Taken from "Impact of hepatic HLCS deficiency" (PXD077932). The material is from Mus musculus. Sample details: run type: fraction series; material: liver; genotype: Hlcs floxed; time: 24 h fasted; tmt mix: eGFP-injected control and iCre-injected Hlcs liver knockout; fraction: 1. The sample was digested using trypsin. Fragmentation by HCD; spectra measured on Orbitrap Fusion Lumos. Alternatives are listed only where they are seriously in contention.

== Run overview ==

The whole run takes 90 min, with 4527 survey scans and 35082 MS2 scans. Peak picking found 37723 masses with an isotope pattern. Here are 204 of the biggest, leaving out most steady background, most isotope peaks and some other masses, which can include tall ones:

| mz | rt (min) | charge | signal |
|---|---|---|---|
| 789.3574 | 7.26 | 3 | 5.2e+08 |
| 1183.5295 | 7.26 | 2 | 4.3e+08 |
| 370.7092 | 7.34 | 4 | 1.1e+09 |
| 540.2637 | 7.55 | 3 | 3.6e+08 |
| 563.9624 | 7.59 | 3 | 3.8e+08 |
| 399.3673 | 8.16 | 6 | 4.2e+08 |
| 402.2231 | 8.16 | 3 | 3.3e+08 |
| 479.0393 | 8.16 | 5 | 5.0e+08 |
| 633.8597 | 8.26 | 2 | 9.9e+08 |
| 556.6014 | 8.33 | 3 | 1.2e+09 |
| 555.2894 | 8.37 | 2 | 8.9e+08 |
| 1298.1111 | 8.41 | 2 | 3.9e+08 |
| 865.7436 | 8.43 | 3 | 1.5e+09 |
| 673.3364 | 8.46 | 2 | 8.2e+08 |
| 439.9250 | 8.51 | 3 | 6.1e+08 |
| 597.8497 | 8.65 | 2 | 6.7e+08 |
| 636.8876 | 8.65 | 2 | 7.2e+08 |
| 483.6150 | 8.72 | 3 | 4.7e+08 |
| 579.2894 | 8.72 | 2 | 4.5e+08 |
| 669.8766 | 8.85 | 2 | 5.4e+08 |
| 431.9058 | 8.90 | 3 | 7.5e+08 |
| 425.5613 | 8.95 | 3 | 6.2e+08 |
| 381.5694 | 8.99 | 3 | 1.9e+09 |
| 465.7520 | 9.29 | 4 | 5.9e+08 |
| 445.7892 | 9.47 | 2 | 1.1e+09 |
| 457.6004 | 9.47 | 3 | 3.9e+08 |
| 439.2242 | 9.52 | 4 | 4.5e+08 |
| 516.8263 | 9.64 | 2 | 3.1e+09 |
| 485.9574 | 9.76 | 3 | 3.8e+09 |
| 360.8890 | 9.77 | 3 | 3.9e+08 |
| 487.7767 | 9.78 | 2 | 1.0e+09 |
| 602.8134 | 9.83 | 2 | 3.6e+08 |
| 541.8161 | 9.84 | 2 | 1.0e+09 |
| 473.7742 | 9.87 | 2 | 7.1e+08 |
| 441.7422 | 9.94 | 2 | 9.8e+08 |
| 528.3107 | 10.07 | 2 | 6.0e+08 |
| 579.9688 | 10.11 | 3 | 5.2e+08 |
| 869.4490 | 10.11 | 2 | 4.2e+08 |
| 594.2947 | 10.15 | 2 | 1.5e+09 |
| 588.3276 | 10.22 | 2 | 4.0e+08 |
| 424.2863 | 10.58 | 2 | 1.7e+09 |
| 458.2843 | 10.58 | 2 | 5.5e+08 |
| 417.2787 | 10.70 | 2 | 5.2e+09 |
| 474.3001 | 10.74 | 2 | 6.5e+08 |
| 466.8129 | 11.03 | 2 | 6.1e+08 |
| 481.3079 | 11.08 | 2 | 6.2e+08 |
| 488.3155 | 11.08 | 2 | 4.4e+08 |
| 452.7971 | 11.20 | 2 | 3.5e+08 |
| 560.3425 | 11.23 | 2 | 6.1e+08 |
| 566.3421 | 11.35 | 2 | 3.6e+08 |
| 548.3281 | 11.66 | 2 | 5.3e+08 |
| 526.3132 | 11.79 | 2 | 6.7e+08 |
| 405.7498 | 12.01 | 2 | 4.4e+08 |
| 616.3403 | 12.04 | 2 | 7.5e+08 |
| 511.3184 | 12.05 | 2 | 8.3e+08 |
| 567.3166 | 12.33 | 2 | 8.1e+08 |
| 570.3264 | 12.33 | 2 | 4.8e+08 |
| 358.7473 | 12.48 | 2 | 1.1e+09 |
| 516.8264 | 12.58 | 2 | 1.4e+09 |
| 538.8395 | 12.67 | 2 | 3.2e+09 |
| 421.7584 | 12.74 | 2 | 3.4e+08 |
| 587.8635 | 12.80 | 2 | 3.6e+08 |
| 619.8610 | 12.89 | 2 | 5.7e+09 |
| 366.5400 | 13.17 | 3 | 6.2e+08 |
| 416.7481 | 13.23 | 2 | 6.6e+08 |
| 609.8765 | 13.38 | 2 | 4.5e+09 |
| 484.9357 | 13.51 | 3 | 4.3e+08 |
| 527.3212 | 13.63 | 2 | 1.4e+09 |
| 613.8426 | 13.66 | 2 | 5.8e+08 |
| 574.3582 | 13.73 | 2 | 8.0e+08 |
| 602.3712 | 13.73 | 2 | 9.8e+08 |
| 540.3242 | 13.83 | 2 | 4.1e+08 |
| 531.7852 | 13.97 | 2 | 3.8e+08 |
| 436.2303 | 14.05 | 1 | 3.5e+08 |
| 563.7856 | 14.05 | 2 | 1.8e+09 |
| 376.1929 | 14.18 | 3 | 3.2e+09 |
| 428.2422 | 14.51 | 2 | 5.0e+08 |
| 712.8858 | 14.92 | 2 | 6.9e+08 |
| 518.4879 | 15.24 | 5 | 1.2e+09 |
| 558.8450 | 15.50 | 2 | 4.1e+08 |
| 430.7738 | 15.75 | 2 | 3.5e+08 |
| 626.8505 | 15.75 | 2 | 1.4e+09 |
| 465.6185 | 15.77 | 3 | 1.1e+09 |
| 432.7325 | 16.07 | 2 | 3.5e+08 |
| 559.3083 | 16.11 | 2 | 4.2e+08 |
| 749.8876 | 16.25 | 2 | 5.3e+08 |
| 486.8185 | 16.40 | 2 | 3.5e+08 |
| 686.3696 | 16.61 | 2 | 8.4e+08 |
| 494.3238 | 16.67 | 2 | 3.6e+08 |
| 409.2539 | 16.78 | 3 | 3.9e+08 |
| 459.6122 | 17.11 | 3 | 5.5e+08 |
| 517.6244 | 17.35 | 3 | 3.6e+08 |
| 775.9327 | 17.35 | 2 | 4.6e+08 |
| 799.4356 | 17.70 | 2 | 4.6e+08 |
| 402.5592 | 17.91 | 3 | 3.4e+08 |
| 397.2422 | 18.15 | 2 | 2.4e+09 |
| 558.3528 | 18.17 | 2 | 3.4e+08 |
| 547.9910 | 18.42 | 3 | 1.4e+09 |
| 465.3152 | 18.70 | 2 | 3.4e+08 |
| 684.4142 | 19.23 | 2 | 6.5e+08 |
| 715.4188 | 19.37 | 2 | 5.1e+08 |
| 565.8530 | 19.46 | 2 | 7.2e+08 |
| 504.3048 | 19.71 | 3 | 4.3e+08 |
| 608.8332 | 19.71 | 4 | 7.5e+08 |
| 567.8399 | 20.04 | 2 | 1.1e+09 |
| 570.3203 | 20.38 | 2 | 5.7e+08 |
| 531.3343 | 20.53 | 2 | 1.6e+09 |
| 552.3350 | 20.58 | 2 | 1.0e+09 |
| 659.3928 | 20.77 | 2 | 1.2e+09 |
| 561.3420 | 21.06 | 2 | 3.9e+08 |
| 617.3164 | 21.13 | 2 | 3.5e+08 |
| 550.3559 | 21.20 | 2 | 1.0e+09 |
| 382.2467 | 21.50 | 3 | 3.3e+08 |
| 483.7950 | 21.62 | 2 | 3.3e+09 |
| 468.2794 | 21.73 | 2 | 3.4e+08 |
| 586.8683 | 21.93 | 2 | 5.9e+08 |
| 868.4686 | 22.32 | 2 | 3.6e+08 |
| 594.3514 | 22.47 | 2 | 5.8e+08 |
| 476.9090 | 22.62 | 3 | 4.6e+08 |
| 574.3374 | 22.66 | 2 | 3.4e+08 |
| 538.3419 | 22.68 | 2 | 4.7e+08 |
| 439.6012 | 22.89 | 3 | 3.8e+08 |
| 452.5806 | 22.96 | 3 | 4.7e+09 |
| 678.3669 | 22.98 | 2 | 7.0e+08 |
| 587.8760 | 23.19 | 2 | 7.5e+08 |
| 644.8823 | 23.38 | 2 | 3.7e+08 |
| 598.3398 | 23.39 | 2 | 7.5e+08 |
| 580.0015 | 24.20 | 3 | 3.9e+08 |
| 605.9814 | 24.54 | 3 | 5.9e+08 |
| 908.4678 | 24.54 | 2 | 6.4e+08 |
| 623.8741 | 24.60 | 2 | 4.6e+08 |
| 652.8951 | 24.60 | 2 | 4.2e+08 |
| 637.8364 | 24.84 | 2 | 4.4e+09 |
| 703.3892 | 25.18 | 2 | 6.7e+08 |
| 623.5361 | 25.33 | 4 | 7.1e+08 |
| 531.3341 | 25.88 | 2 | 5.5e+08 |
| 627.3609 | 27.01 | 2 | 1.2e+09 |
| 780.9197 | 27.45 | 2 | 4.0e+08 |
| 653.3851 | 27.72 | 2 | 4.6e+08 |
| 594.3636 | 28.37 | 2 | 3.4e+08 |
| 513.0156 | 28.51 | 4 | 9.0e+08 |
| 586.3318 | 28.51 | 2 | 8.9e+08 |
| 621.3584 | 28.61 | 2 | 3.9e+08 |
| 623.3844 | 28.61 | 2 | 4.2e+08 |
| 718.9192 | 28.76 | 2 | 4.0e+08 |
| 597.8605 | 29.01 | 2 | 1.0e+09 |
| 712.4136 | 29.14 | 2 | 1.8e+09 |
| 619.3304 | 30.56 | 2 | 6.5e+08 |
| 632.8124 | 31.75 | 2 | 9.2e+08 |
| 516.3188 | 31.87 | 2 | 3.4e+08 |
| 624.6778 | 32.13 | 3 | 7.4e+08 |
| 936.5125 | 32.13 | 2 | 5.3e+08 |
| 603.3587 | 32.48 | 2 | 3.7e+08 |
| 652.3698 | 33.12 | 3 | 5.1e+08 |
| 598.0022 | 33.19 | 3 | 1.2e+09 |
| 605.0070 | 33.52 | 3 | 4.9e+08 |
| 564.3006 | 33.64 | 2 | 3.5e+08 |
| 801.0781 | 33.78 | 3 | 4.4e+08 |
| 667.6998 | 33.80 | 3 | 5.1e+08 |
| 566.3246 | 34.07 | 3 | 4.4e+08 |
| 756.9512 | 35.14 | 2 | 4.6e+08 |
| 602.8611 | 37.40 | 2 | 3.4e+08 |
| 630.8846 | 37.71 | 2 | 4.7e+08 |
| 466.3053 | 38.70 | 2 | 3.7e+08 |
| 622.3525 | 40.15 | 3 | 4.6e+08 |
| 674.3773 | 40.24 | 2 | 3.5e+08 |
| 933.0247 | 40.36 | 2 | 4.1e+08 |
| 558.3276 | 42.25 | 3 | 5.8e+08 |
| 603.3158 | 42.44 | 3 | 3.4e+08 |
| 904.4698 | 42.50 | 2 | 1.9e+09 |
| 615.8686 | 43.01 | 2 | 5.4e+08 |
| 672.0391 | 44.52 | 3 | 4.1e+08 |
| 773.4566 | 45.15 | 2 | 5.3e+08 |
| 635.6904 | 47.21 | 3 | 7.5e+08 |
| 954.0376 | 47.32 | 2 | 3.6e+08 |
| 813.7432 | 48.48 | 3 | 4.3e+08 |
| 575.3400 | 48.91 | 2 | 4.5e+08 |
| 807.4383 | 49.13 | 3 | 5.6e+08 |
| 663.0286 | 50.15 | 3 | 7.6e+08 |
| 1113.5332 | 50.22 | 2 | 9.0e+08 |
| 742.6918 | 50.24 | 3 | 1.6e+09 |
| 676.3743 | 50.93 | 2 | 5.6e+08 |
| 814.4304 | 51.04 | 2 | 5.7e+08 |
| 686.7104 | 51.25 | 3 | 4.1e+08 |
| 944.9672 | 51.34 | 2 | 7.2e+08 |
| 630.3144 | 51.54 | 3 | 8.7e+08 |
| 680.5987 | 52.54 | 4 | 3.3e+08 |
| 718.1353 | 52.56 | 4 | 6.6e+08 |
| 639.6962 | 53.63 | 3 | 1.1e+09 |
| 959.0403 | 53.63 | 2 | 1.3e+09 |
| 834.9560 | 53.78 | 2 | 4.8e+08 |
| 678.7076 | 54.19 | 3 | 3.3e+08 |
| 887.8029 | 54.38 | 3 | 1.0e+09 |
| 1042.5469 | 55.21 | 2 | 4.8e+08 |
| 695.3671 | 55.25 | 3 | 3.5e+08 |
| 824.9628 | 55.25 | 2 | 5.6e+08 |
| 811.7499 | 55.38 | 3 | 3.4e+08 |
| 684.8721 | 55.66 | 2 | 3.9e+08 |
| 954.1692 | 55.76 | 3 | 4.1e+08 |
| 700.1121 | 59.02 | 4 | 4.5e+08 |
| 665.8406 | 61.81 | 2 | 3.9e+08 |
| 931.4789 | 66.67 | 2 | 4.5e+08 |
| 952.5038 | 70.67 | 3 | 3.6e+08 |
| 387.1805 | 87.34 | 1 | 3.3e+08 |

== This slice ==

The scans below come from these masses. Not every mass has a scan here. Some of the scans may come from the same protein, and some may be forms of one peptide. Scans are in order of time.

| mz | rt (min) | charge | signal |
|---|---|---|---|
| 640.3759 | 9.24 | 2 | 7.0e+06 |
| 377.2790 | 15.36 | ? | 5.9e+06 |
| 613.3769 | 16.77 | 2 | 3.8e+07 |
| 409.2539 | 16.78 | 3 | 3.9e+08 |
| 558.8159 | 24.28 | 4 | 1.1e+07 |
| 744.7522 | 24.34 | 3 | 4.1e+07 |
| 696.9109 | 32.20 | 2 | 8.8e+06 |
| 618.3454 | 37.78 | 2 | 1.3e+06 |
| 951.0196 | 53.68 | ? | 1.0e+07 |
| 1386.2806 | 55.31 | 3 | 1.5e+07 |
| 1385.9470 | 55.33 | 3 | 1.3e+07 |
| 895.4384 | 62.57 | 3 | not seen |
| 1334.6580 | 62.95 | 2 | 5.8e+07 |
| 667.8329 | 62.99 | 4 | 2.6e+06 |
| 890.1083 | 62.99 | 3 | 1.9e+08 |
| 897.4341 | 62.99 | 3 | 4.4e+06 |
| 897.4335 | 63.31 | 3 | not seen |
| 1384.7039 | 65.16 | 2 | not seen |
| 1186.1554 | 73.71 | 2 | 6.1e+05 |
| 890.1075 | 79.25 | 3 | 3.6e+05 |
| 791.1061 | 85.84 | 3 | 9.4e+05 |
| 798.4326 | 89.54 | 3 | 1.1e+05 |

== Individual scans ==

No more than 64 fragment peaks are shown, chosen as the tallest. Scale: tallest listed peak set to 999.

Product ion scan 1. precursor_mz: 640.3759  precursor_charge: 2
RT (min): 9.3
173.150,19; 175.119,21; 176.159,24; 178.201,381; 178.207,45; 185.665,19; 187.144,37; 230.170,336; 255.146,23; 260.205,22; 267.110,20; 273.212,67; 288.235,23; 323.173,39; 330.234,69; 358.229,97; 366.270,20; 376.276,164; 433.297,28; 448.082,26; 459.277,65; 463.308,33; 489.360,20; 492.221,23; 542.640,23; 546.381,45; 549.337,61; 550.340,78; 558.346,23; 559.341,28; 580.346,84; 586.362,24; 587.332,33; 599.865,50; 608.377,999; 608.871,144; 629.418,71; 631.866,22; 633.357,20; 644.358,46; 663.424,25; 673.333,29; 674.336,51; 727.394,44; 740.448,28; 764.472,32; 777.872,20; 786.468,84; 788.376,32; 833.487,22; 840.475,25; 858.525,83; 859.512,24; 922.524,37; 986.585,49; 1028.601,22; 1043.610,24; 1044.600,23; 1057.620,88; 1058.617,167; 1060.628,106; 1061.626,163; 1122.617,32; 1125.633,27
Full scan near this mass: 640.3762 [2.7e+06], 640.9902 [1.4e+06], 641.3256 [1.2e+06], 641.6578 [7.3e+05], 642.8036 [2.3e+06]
Annotation:
  376.28 y1
  489.36 y2
  922.52 y6
  358.23 b1
  459.28 b2
  587.33 b3
  644.36 b4
  629.42 y4-CH4SO
  858.53 y6-CH4SO
  727.39 b5-CH4SO
  840.48 b6-CH4SO
  330.23 a1
  559.34 a3
  608.38 prec-CH4SO^2
  631.87 prec-NH3^2
  230.17 cleaved tag
Possible sequences:
1) [TMT6plex]-QTQGM[Oxidation]IK[TMT6plex] (90%)

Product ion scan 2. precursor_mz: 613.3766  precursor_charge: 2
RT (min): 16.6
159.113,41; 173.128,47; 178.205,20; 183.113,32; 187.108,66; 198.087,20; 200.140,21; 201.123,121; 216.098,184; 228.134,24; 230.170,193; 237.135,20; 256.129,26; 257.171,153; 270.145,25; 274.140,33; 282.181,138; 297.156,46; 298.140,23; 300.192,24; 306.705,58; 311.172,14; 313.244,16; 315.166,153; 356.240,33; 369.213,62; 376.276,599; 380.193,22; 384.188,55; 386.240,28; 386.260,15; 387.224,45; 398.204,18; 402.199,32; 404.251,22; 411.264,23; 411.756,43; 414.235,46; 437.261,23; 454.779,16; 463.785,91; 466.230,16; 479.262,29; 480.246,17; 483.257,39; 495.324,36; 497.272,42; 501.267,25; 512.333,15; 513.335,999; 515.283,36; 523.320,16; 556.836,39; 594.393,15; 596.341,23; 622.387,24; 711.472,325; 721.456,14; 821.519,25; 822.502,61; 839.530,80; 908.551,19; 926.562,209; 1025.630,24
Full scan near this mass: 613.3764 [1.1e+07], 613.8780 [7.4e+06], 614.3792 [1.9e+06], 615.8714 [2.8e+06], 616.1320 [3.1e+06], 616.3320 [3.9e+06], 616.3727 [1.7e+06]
Annotation:
  376.28 y1
  513.34 y2
  711.47 y4
  356.24 y4^2
  839.53 y5
  926.56 y6
  463.79 y6^2
  1025.63 y7
  556.84 y8^2
  201.12 b2
  300.19 b3
  387.22 b4
  515.28 b5
  495.32 y2-H2O
  594.39 y3-H2O
  822.50 y5-NH3
  411.76 y5-NH3^2
  908.55 y6-H2O
  454.78 y6-H2O^2
  183.11 b2-H2O
  282.18 b3-H2O
  369.21 b4-H2O
  497.27 b5-H2O
  596.34 b6-H2O
  173.13 a2
  159.11 int. SV-CO
  187.11 int. SV
  198.09 int. SQ-H2O
  200.14 int. QV-CO
  216.10 int. SQ
  228.13 int. QV
  237.14 int. VH
  256.13 int. SVS-H2O
  274.14 int. SVS
  297.16 int. VSQ-H2O
  315.17 int. VSQ
  402.20 int. SVSQ
  414.24 int. VSQV
  230.17 cleaved tag
Possible sequences:
1) LSVSQVVHK[TMT6plex] (99%)

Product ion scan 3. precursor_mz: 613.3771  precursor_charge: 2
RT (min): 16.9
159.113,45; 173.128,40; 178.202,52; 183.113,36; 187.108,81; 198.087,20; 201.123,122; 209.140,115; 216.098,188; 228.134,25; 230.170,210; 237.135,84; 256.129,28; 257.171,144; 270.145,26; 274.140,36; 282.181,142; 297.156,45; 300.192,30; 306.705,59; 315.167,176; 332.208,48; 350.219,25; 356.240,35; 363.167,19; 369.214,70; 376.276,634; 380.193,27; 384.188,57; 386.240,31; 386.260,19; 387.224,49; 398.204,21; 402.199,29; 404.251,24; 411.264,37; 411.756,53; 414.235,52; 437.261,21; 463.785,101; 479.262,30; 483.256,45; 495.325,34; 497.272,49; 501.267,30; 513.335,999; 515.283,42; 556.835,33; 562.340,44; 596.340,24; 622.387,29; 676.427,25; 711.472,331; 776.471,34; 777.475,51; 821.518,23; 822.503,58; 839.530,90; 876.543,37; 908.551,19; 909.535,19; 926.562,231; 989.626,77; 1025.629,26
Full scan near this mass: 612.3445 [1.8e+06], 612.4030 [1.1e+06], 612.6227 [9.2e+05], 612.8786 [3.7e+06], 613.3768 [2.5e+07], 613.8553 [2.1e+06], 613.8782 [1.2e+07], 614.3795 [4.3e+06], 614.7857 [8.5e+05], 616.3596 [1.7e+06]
The same precursor as scan 2 and at about the same time. Recurring here: that scan's y2, y4, y4^2, y5, y6, y6^2, y7 and y8^2.
Annotation:
  376.28 y1
  513.34 y2
  711.47 y4
  356.24 y4^2
  839.53 y5
  926.56 y6
  463.79 y6^2
  1025.63 y7
  556.84 y8^2
  201.12 b2
  300.19 b3
  387.22 b4
  515.28 b5
  495.33 y2-H2O
  822.50 y5-NH3
  411.76 y5-NH3^2
  908.55 y6-H2O
  909.54 y6-NH3
  183.11 b2-H2O
  282.18 b3-H2O
  369.21 b4-H2O
  497.27 b5-H2O
  596.34 b6-H2O
  173.13 a2
  159.11 int. SV-CO
  187.11 int. SV
  198.09 int. SQ-H2O
  209.14 int. VH-CO
  216.10 int. SQ
  228.13 int. QV
  237.14 int. VH
  256.13 int. SVS-H2O
  274.14 int. SVS
  297.16 int. VSQ-H2O
  315.17 int. VSQ
  402.20 int. SVSQ
  414.24 int. VSQV
  230.17 cleaved tag
Possible sequences:
1) LSVSQVVHK[TMT6plex] (99%)

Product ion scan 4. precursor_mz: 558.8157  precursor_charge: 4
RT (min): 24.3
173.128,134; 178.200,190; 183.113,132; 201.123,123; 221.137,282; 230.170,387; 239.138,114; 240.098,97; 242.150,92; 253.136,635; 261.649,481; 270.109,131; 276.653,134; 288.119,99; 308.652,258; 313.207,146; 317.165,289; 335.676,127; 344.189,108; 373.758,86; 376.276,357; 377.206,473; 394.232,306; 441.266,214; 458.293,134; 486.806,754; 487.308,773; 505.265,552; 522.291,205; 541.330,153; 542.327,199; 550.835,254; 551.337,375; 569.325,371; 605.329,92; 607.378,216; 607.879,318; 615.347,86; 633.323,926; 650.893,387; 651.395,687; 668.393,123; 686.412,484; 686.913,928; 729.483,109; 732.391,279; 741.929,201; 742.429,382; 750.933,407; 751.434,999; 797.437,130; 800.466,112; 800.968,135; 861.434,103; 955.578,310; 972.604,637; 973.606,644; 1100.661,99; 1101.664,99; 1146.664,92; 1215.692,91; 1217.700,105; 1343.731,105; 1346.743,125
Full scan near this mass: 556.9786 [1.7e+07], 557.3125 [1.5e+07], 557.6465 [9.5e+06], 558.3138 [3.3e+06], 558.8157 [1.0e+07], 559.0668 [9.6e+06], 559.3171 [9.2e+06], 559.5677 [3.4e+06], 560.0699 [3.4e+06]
Annotation:
  376.28 y1
  373.76 y4^2
  972.60 y6
  486.81 y6^2
  1100.66 y7
  550.84 y7^2
  607.38 y8^2
  650.89 y9^2
  686.41 y10^2
  750.93 y11^2
  800.47 y12^2
  377.21 b1
  505.27 b2
  633.32 b3
  732.39 b4
  861.43 b5
  729.48 y4-NH3
  955.58 y6-NH3
  542.33 y7-NH3^2
  741.93 y11-H2O^2
  441.27 b2-CH4SO
  569.33 b3-CH4SO
  668.39 b4-CH4SO
  797.44 b5-CH4SO
  605.33 a3
  270.11 int. EAS-H2O
  288.12 int. EAS
  230.17 cleaved tag
  487.31 y6^2 isotope
  607.88 y8^2 isotope
  800.97 y12^2 isotope
  973.61 y6 isotope
  1101.66 y7 isotope
Possible sequences:
1) [TMT6plex]-M[Oxidation]QQVEASLQPETLRK[TMT6plex] (99%)

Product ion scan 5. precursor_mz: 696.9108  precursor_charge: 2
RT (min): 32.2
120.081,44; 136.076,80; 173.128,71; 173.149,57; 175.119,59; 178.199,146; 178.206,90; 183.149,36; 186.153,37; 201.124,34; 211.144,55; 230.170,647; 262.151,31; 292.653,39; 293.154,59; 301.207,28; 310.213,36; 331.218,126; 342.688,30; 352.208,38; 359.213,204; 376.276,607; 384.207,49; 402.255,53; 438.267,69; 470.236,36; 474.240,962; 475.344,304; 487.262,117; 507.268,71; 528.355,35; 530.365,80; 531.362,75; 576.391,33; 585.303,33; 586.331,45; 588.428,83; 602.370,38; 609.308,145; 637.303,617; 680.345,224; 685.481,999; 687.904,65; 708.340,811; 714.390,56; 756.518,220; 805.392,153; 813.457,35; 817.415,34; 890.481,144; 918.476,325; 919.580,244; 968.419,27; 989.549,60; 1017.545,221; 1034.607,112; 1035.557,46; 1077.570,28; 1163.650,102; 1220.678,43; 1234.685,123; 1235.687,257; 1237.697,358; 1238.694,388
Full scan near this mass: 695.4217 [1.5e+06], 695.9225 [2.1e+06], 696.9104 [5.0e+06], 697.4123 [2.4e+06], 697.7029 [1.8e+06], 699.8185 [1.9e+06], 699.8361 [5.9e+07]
Annotation:
  376.28 y1
  475.34 y2
  588.43 y3
  685.48 y4
  756.52 y5
  919.58 y6
  1034.61 y7
  359.21 b1
  474.24 b2
  637.30 b3
  708.34 b4
  805.39 b5
  918.48 b6
  1017.55 b7
  331.22 a1
  609.31 a3
  680.35 a4
  890.48 a6
  989.55 a7
  687.90 prec-H2O^2
  183.15 int. PL-CO
  211.14 int. PL
  310.21 int. PLV
  136.08 imm. Y
  230.17 cleaved tag
Possible sequences:
1) [TMT6plex]-EDYAPLVK[TMT6plex] (99%)
Probably co-isolated: [TMT6plex]-AHM[Oxidation]VTLDYTVQVPGTGR, 3+, precursor 697.37. Ions: y1 175.12, b2 438.27, y5 487.26, b3 585.30, y6 586.33, y7 714.39, y8 813.46, y10 1077.57

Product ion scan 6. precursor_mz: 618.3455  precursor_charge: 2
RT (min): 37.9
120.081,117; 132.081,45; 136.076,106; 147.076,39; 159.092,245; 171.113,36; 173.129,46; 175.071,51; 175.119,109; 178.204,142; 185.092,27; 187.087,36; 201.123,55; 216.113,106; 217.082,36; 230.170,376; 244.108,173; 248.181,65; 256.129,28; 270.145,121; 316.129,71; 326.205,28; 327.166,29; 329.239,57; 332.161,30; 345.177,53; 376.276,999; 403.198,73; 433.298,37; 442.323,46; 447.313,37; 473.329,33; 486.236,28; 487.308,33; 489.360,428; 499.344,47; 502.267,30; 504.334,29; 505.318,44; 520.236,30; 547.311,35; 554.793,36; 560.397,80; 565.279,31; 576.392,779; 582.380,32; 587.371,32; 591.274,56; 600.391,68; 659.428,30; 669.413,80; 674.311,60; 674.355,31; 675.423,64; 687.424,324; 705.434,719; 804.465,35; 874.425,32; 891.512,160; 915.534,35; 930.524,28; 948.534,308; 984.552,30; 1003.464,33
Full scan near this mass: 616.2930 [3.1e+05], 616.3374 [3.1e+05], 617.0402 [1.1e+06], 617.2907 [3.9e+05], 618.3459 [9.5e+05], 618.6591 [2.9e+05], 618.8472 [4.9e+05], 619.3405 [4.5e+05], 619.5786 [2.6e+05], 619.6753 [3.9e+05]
Annotation:
  376.28 y1
  489.36 y2
  576.39 y3
  705.43 y4
  891.51 y5
  948.53 y6
  175.07 b2
  345.18 b4
  687.42 y4-H2O
  930.52 y6-H2O
  270.15 b3-H2O
  327.17 b4-H2O
  147.08 a2
  171.11 int. LG
  173.13 int. SL-CO
  201.12 int. SL
  216.11 int. GW-CO
  217.08 int. ES
  244.11 int. GW
  316.13 int. WE
  486.24 int. LGWE
  159.09 imm. W
  230.17 cleaved tag
Possible sequences:
1) SSLGWESLK[TMT6plex] (99%)

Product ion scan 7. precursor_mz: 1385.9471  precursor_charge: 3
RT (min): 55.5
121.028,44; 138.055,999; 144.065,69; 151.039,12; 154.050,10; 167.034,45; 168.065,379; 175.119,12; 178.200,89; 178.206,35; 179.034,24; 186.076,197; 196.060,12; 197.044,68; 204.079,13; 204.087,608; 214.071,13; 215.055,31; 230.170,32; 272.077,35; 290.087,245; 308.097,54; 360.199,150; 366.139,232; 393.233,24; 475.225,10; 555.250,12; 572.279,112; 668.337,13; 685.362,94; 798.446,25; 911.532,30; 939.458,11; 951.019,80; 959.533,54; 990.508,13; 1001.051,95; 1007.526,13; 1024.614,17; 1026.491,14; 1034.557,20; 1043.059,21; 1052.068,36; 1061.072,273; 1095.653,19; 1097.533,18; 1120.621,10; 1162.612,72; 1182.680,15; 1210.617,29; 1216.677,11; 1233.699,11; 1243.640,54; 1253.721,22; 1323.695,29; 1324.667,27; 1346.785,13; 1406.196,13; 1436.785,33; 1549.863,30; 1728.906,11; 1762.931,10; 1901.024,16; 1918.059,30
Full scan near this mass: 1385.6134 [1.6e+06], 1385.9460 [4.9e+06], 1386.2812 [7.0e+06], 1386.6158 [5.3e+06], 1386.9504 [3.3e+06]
Annotation:
  175.12 y1
  360.20 y3
  475.23 y4
  572.28 y5
  685.36 y6
  798.45 y7
  911.53 y8
  1024.61 y9
  1095.65 y10
  1182.68 y11
  1253.72 y12
  393.23 b1
  1007.53 b8
  1120.62 b9
  1233.70 b10
  1346.79 b11
  555.25 y5-NH3
  668.34 y6-NH3
  990.51 b8-NH3
  1216.68 b10-NH3
  138.06 oxonium HexNAc fragment
  144.07 oxonium HexNAc fragment
  168.07 oxonium HexNAc-2H2O
  186.08 oxonium HexNAc-H2O
  204.09 oxonium HexNAc
  290.09 oxonium NeuGc-H2O
  308.10 oxonium NeuGc
  366.14 oxonium HexHexNAc
  959.53 Y0^2
  1061.07 Y1^2
  1162.61 Y2^2
  1243.64 Y3^2
  1324.67 Y4^2
  1918.06 Y0
  230.17 cleaved tag
Possible sequences:
1) [TMT6plex]-YTGN[Glycan:HexNAc4Hex5NeuGc2]ASALLILPDQGR isolated at M+1 (90%)

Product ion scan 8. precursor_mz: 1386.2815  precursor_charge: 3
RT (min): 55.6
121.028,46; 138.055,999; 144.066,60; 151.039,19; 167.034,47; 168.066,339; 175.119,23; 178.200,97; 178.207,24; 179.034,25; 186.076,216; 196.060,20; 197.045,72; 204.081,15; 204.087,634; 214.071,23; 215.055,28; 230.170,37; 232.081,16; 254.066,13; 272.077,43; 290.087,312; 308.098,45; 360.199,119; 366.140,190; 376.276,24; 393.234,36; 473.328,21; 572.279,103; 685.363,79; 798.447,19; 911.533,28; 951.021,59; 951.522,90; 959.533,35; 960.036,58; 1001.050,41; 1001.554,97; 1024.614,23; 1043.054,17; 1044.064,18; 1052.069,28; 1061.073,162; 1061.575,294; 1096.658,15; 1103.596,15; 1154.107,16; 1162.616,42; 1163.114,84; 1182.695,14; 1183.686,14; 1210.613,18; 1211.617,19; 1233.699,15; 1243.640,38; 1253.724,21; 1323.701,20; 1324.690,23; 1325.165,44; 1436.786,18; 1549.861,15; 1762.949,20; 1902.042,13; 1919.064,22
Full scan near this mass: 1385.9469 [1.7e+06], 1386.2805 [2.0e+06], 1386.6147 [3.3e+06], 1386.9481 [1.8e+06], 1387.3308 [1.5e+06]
Annotation:
  175.12 y1
  360.20 y3
  572.28 y5
  685.36 y6
  798.45 y7
  911.53 y8
  1024.61 y9
  1182.70 y11
  1253.72 y12
  393.23 b1
  1233.70 b10
  1103.60 b9-NH3
  138.06 oxonium HexNAc fragment
  144.07 oxonium HexNAc fragment
  168.07 oxonium HexNAc-2H2O
  186.08 oxonium HexNAc-H2O
  204.09 oxonium HexNAc
  290.09 oxonium NeuGc-H2O
  308.10 oxonium NeuGc
  366.14 oxonium HexHexNAc
  959.53 Y0^2
  1061.07 Y1^2
  1162.62 Y2^2
  1243.64 Y3^2
  230.17 cleaved tag
  960.04 Y0^2 isotope
  1061.58 Y1^2 isotope
  1163.11 Y2^2 isotope
Possible sequences:
1) [TMT6plex]-YTGN[Glycan:HexNAc4Hex5NeuGc2]ASALLILPDQGR isolated at M+2 (90%)

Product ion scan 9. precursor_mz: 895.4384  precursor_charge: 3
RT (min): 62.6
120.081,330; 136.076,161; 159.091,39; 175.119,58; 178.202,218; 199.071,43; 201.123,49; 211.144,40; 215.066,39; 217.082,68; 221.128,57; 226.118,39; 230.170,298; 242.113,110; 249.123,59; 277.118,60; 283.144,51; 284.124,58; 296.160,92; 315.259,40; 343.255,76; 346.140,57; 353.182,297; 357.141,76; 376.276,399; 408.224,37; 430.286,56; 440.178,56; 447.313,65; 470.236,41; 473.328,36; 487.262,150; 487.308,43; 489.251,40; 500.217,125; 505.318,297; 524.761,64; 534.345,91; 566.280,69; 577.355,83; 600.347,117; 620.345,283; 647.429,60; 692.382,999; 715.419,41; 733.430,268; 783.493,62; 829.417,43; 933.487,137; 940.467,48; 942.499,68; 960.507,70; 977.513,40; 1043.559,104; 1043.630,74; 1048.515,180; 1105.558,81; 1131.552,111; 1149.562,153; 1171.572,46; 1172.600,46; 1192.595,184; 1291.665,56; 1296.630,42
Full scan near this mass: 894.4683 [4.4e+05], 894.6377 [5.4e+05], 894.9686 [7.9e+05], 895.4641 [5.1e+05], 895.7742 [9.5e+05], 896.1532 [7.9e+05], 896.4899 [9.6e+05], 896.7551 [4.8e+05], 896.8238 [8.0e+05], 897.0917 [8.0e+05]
Annotation:
  376.28 y1
  505.32 y2
  620.35 y3
  733.43 y4
  1043.56 y6
  1172.60 y7
  343.26 b1
  430.29 b2
  577.36 b3
  692.38 b4
  933.49 b6
  1048.52 b7
  1149.56 b8
  1296.63 b9
  487.31 y2-H2O
  715.42 y4-H2O
  1131.55 b8-H2O
  315.26 a1
  199.07 int. DT-H2O
  217.08 int. DT
  221.13 int. TF-CO
  242.11 int. P[Oxidation]Q
  249.12 int. TF
  277.12 int. FE
  357.14 int. DP[Oxidation]Q
  440.18 int. EFY
  120.08 imm. F
  136.08 imm. Y
  230.17 cleaved tag
Possible sequences:
1) [TMT6plex]-ISFDP[Oxidation]QDTFESEFYLDEK[TMT6plex] (75%)
2) something else (25%)

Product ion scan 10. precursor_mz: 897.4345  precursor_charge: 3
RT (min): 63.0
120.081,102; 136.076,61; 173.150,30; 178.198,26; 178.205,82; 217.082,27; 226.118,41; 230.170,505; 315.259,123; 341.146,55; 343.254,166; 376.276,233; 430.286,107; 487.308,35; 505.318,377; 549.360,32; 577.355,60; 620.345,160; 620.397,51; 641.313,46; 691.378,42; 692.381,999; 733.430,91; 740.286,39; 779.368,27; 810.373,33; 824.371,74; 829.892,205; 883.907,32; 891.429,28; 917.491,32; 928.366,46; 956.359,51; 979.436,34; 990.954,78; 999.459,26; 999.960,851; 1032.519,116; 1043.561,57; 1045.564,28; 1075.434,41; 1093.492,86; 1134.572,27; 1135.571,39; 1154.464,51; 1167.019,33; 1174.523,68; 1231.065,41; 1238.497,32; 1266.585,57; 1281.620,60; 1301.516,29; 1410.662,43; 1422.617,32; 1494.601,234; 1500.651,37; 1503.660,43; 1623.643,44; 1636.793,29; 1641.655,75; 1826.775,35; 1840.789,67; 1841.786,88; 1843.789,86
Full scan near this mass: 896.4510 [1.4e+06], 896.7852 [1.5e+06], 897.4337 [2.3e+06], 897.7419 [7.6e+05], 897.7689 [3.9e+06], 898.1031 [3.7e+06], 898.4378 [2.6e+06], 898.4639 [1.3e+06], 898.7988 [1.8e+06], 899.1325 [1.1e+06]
Annotation: no ion series assigned
Possible sequences: no peptide assigned

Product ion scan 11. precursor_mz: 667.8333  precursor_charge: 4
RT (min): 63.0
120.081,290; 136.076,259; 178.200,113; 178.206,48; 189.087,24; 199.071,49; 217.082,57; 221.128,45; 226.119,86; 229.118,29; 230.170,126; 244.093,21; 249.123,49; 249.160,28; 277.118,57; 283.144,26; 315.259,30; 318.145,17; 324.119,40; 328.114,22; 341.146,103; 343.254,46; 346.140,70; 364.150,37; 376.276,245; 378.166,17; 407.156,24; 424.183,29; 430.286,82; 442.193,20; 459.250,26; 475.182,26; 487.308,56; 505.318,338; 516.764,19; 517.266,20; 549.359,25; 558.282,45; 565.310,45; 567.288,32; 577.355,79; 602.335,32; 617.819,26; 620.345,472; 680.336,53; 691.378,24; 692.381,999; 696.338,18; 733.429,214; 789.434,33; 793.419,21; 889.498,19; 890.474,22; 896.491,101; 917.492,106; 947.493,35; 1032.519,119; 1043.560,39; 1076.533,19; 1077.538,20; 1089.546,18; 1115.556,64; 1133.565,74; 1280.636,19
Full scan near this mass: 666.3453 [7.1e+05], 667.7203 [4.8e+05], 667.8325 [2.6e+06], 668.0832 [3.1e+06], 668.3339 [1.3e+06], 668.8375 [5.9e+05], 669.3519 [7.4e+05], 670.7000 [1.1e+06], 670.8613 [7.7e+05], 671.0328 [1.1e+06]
Annotation:
  376.28 y1
  505.32 y2
  620.35 y3
  733.43 y4
  896.49 y5
  1043.56 y6
  343.25 b1
  430.29 b2
  577.36 b3
  692.38 b4
  789.43 b5
  917.49 b6
  1032.52 b7
  1133.57 b8
  1280.64 b9
  487.31 y2-H2O
  602.34 y3-H2O
  1115.56 b8-H2O
  315.26 a1
  549.36 a3
  889.50 a6
  189.09 int. DT-CO
  199.07 int. DT-H2O
  217.08 int. DT
  221.13 int. TF-CO
  226.12 int. PQ
  229.12 int. LD
  244.09 int. QD
  249.12 int. TF
  277.12 int. FE
  341.15 int. DPQ
  346.14 int. DTF-H2O
  364.15 int. DTF
  378.17 int. TFE
  442.19 int. PQDT
  120.08 imm. F
  136.08 imm. Y
  230.17 cleaved tag
Possible sequences:
1) [TMT6plex]-ISFDPQDTFESEFYLDEK[TMT6plex] (99%)

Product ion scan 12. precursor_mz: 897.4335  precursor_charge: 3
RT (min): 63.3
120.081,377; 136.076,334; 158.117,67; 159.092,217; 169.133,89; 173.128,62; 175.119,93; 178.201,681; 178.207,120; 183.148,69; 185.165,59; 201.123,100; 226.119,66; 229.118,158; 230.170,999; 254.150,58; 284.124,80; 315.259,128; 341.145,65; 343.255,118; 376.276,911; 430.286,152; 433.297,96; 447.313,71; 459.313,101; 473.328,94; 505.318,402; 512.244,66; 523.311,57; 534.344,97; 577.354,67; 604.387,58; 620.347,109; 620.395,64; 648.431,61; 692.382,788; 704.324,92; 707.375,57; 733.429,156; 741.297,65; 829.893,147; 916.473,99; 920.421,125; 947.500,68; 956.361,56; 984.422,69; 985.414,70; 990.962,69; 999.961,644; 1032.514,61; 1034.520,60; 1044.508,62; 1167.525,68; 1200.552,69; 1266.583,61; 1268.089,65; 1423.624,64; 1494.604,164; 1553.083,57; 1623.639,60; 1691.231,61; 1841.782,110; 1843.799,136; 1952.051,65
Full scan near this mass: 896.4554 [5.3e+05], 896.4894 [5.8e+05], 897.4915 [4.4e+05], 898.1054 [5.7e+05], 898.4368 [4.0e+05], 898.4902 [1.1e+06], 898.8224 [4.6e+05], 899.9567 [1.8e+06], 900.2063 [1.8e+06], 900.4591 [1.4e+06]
Against scan 11, the neutral mass is about 21.97 Da heavier. The peaks in common include scan 11's b2, b3, b4, b7, y1, y2, y3 and y4.
Annotation:
  376.28 y1
  505.32 y2
  620.35 y3
  733.43 y4
  829.89 y11^2
  999.96 y14^2
  343.26 b1
  430.29 b2
  577.35 b3
  692.38 b4
  1032.51 b7
  990.96 y14-H2O^2
  315.26 a1
  201.12 int. LD-CO
  226.12 int. PQ
  229.12 int. LD
  341.15 int. DPQ
  120.08 imm. F
  136.08 imm. Y
  230.17 cleaved tag
Possible sequences:
1) [TMT6plex]-ISFDPQDTFESEFYLDEK[TMT6plex], carrying a sodium ion in place of a proton (+21.982 Da) at an undetermined site (90%)

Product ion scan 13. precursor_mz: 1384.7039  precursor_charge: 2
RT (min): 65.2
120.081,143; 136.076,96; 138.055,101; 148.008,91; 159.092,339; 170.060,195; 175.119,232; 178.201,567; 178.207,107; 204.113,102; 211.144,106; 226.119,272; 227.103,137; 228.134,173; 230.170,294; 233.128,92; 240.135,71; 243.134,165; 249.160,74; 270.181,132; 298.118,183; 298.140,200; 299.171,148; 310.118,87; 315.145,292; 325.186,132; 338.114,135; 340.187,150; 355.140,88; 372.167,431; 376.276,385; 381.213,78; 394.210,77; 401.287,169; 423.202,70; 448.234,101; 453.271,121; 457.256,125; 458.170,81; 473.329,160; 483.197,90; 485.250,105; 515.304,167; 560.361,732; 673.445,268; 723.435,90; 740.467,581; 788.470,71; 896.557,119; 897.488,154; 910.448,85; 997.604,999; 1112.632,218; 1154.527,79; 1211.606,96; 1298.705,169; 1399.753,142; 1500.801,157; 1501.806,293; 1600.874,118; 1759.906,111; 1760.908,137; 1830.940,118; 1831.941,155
Annotation:
  175.12 y1
  401.29 y3
  740.47 y6
  896.56 y8
  997.60 y9
  1112.63 y10
  1298.71 y11
  1399.75 y12
  1500.80 y13
  1759.91 y15
  1830.94 y16
  315.15 b2
  372.17 b3
  485.25 b4
  723.44 y6-NH3
  298.12 b2-NH3
  355.14 b3-NH3
  457.26 a4
  270.18 int. GLV
  298.14 int. PEA
  299.17 int. QGL
  325.19 int. VQP
  340.19 int. PLE
  453.27 int. PLEL
  458.17 int. PEAC[Carbamidomethyl]
  159.09 imm. W
  1760.91 y15 isotope
  1831.94 y16 isotope
Possible sequences:
1) WQGLVQPEAC[Carbamidomethyl]VTTWDTGVPLELLR (99%)

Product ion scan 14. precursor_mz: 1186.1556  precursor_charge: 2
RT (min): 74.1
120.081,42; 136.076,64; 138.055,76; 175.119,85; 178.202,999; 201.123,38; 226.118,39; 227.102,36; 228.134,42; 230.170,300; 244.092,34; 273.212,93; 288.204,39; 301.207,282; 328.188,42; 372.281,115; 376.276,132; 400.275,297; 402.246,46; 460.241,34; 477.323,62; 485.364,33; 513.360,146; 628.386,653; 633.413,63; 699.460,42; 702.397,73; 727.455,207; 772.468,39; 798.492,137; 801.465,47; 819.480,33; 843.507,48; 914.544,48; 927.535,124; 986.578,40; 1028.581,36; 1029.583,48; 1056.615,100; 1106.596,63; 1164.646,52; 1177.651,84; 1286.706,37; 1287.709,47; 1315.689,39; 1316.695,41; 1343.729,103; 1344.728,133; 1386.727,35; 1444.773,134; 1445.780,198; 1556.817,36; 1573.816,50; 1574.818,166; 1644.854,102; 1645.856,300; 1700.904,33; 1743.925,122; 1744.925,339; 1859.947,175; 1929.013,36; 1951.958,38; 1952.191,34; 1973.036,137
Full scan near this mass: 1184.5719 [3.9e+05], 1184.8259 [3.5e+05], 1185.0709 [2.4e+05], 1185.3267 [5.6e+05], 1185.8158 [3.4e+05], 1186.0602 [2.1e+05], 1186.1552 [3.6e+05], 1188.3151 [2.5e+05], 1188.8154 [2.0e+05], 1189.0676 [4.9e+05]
Annotation:
  175.12 y1
  288.20 y2
  402.25 y4
  772.47 y8
  843.51 y9
  914.54 y10
  1056.62 y12
  1286.71 y14
  1343.73 y15
  1444.77 y16
  1573.82 y17
  1644.85 y18
  1743.93 y19
  301.21 b1
  400.28 b2
  513.36 b3
  628.39 b4
  727.46 b5
  798.49 b6
  927.54 b7
  1028.58 b8
  1315.69 b11
  1386.73 b12
  1700.90 b16
  273.21 a1
  372.28 a2
  485.36 a3
  699.46 a5
  1177.65 prec-NH3^2
  228.13 int. IGG
  328.19 int. VLD
  230.17 cleaved tag
  1287.71 y14 isotope
  1316.70 b11 isotope
  1344.73 y15 isotope
  1445.78 y16 isotope
Possible sequences:
1) [TMT6plex]-AVLDVAETGTEAAAATGVIGGIR (99%)

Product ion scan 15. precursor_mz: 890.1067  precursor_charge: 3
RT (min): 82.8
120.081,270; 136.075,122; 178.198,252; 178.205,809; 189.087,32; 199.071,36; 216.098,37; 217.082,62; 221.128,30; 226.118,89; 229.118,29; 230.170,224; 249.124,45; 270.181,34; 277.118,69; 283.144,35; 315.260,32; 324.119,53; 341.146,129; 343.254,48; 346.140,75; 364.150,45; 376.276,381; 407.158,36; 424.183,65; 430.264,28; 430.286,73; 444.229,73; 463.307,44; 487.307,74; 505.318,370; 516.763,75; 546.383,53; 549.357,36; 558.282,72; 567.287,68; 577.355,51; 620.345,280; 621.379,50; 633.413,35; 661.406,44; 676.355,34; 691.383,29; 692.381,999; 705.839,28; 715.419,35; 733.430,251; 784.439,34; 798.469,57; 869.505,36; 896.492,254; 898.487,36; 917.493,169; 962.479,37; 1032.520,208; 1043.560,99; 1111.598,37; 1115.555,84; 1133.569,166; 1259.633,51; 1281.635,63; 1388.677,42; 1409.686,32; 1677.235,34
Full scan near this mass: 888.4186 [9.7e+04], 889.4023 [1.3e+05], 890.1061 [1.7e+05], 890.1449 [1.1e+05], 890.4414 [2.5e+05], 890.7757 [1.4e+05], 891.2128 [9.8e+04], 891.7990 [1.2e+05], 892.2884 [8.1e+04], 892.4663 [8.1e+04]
The same neutral mass as scan 11, at another charge, but 20 min later. The peaks in common include scan 11's b7, b8, y1, y2, y3, y4, y5 and y6.
Annotation:
  376.28 y1
  505.32 y2
  620.35 y3
  733.43 y4
  896.49 y5
  1043.56 y6
  1259.63 y8
  1388.68 y9
  343.25 b1
  430.29 b2
  577.36 b3
  692.38 b4
  917.49 b6
  1032.52 b7
  1133.57 b8
  1409.69 b10
  487.31 y2-H2O
  715.42 y4-H2O
  1115.56 b8-H2O
  315.26 a1
  549.36 a3
  189.09 int. DT-CO
  199.07 int. DT-H2O
  217.08 int. DT
  221.13 int. TF-CO
  226.12 int. PQ
  229.12 int. LD
  249.12 int. TF
  277.12 int. FE
  341.15 int. DPQ
  346.14 int. DTF-H2O
  364.15 int. DTF
  120.08 imm. F
  136.08 imm. Y
  230.17 cleaved tag
Possible sequences:
1) [TMT6plex]-ISFDPQDTFESEFYLDEK[TMT6plex] (99%)

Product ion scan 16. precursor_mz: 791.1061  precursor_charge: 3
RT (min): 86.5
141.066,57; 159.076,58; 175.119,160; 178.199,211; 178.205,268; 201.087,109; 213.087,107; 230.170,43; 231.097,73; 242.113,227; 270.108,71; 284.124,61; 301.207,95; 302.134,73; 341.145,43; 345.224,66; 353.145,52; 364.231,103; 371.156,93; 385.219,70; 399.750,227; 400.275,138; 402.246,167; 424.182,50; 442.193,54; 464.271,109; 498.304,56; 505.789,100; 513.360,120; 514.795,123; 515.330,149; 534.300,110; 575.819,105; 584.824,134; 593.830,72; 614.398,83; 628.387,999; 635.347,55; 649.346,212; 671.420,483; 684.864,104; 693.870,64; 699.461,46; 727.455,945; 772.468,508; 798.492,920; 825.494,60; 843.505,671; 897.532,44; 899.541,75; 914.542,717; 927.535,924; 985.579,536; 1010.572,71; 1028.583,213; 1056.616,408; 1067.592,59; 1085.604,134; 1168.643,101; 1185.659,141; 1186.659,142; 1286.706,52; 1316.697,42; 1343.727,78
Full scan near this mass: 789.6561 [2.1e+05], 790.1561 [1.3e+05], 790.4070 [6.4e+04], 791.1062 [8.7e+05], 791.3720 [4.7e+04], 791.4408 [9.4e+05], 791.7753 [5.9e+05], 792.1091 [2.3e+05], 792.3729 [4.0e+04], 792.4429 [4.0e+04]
Same neutral mass as scan 14, at another charge, but 12 min later. Recurring here: scan 14's y1, y4, y8, y9, y10, y12, y14 and y15.
Annotation:
  175.12 y1
  345.22 y3
  402.25 y4
  515.33 y5
  614.40 y6
  671.42 y7
  772.47 y8
  843.51 y9
  914.54 y10
  985.58 y11
  1056.62 y12
  1185.66 y13
  1286.71 y14
  1343.73 y15
  301.21 b1
  400.28 b2
  513.36 b3
  628.39 b4
  727.46 b5
  798.49 b6
  927.54 b7
  1028.58 b8
  1085.60 b9
  1186.66 b10
  385.22 y4-NH3
  498.30 y5-NH3
  825.49 y9-H2O
  584.82 y13-NH3^2
  635.35 y14-NH3^2
  1010.57 b8-H2O
  1067.59 b9-H2O
  1168.64 b10-H2O
  699.46 a5
  899.54 a7
  141.07 int. TG-H2O
  159.08 int. TG
  201.09 int. AE
  213.09 int. ET-H2O
  231.10 int. ET
  284.12 int. AET-H2O
  302.13 int. AET
  230.17 cleaved tag
Possible sequences:
1) [TMT6plex]-AVLDVAETGTEAAAATGVIGGIR (99%)

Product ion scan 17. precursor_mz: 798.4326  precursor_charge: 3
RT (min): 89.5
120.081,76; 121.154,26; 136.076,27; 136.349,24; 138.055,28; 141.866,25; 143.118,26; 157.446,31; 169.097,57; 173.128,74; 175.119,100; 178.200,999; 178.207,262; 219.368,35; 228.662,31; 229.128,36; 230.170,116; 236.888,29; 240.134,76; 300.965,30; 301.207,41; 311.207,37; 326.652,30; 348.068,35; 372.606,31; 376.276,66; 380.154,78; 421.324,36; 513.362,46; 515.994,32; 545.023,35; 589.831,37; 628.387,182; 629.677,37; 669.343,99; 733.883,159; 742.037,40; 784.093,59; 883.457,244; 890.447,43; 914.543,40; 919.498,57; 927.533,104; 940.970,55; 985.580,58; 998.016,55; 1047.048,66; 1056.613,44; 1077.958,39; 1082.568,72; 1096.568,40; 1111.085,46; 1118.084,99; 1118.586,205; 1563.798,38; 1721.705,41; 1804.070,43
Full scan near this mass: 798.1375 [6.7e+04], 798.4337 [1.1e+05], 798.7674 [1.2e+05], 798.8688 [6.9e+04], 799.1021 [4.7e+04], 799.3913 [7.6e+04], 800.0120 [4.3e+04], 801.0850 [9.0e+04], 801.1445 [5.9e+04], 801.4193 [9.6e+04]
Annotation:
  175.12 y1
  914.54 y10
  985.58 y11
  1056.61 y12
  733.88 y16^2
  883.46 y19^2
  940.97 y20^2
  1047.05 y22^2
  301.21 b1
  513.36 b3
  628.39 b4
  927.53 b7
  230.17 cleaved tag
Possible sequences:
1) [TMT6plex]-AVLDVAETGTEAAAATGVIGGIR and a sodium ion in place of a proton (+21.982 Da), position not fixed by the fragments (40%)
2) something else (60%)

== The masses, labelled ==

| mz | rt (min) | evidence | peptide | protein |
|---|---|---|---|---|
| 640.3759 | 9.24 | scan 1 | [TMT6plex]-QTQGM[Oxidation]IK[TMT6plex] | Serpina3k (or a close relative) |
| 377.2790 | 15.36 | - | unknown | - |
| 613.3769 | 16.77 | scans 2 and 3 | LSVSQVVHK[TMT6plex] | Serpina3k (or a close relative) |
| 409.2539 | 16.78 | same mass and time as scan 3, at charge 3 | LSVSQVVHK[TMT6plex] | Serpina3k (or a close relative) |
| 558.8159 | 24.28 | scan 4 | [TMT6plex]-M[Oxidation]QQVEASLQPETLRK[TMT6plex] | Serpina3k (or a close relative) |
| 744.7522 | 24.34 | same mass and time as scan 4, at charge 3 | [TMT6plex]-M[Oxidation]QQVEASLQPETLRK[TMT6plex] | Serpina3k (or a close relative) |
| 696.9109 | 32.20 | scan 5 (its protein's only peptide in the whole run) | [TMT6plex]-EDYAPLVK[TMT6plex] | Cd38 (rests on one peptide) |
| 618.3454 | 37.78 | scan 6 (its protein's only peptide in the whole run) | SSLGWESLK[TMT6plex] | Pnkp (rests on one peptide) |
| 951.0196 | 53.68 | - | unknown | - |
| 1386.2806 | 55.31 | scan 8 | [TMT6plex]-YTGN[Glycan:HexNAc4Hex5NeuGc2]ASALLILPDQGR isolated at M+2 | Serpina3k |
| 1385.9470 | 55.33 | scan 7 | [TMT6plex]-YTGN[Glycan:HexNAc4Hex5NeuGc2]ASALLILPDQGR isolated at M+1 | Serpina3k |
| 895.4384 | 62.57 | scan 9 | [TMT6plex]-ISFDP[Oxidation]QDTFESEFYLDEK[TMT6plex] (uncertain) | Serpina3k (or a close relative), if the peptide is right |
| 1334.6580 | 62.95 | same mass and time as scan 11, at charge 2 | [TMT6plex]-ISFDPQDTFESEFYLDEK[TMT6plex] | Serpina3k (or a close relative) |
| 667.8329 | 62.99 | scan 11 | [TMT6plex]-ISFDPQDTFESEFYLDEK[TMT6plex] | Serpina3k (or a close relative) |
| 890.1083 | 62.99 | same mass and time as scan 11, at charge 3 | [TMT6plex]-ISFDPQDTFESEFYLDEK[TMT6plex] | Serpina3k (or a close relative) |
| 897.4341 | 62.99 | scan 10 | unknown | - |
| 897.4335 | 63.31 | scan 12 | [TMT6plex]-ISFDPQDTFESEFYLDEK[TMT6plex] plus a sodium ion in place of a proton (+21.982 Da), site not determined | Serpina3k (or a close relative) |
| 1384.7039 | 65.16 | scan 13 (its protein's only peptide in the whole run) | WQGLVQPEAC[Carbamidomethyl]VTTWDTGVPLELLR | Dhtkd1 (rests on one peptide) |
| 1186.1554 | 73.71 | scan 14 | [TMT6plex]-AVLDVAETGTEAAAATGVIGGIR | Serpina3k |
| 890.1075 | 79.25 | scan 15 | [TMT6plex]-ISFDPQDTFESEFYLDEK[TMT6plex] | Serpina3k (or a close relative) |
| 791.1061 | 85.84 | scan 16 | [TMT6plex]-AVLDVAETGTEAAAATGVIGGIR | Serpina3k |
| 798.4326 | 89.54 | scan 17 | [TMT6plex]-AVLDVAETGTEAAAATGVIGGIR with a sodium ion in place of a proton (+21.982 Da); the site is not settled (only a guess) | Serpina3k, if the peptide is right |

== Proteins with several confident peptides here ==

- Scans 1, 2, 3, 4, 7, 8, 11, 12, 14, 15 and 16: 6 peptides of Serine protease inhibitor A3K (Serpina3k, P07759). These scans cover residues 186-192, 218-235, 267-297 and 352-383 of its 418 residues. 4 of the peptides could also come from a close relative. Scans 9 and 17 may belong here too.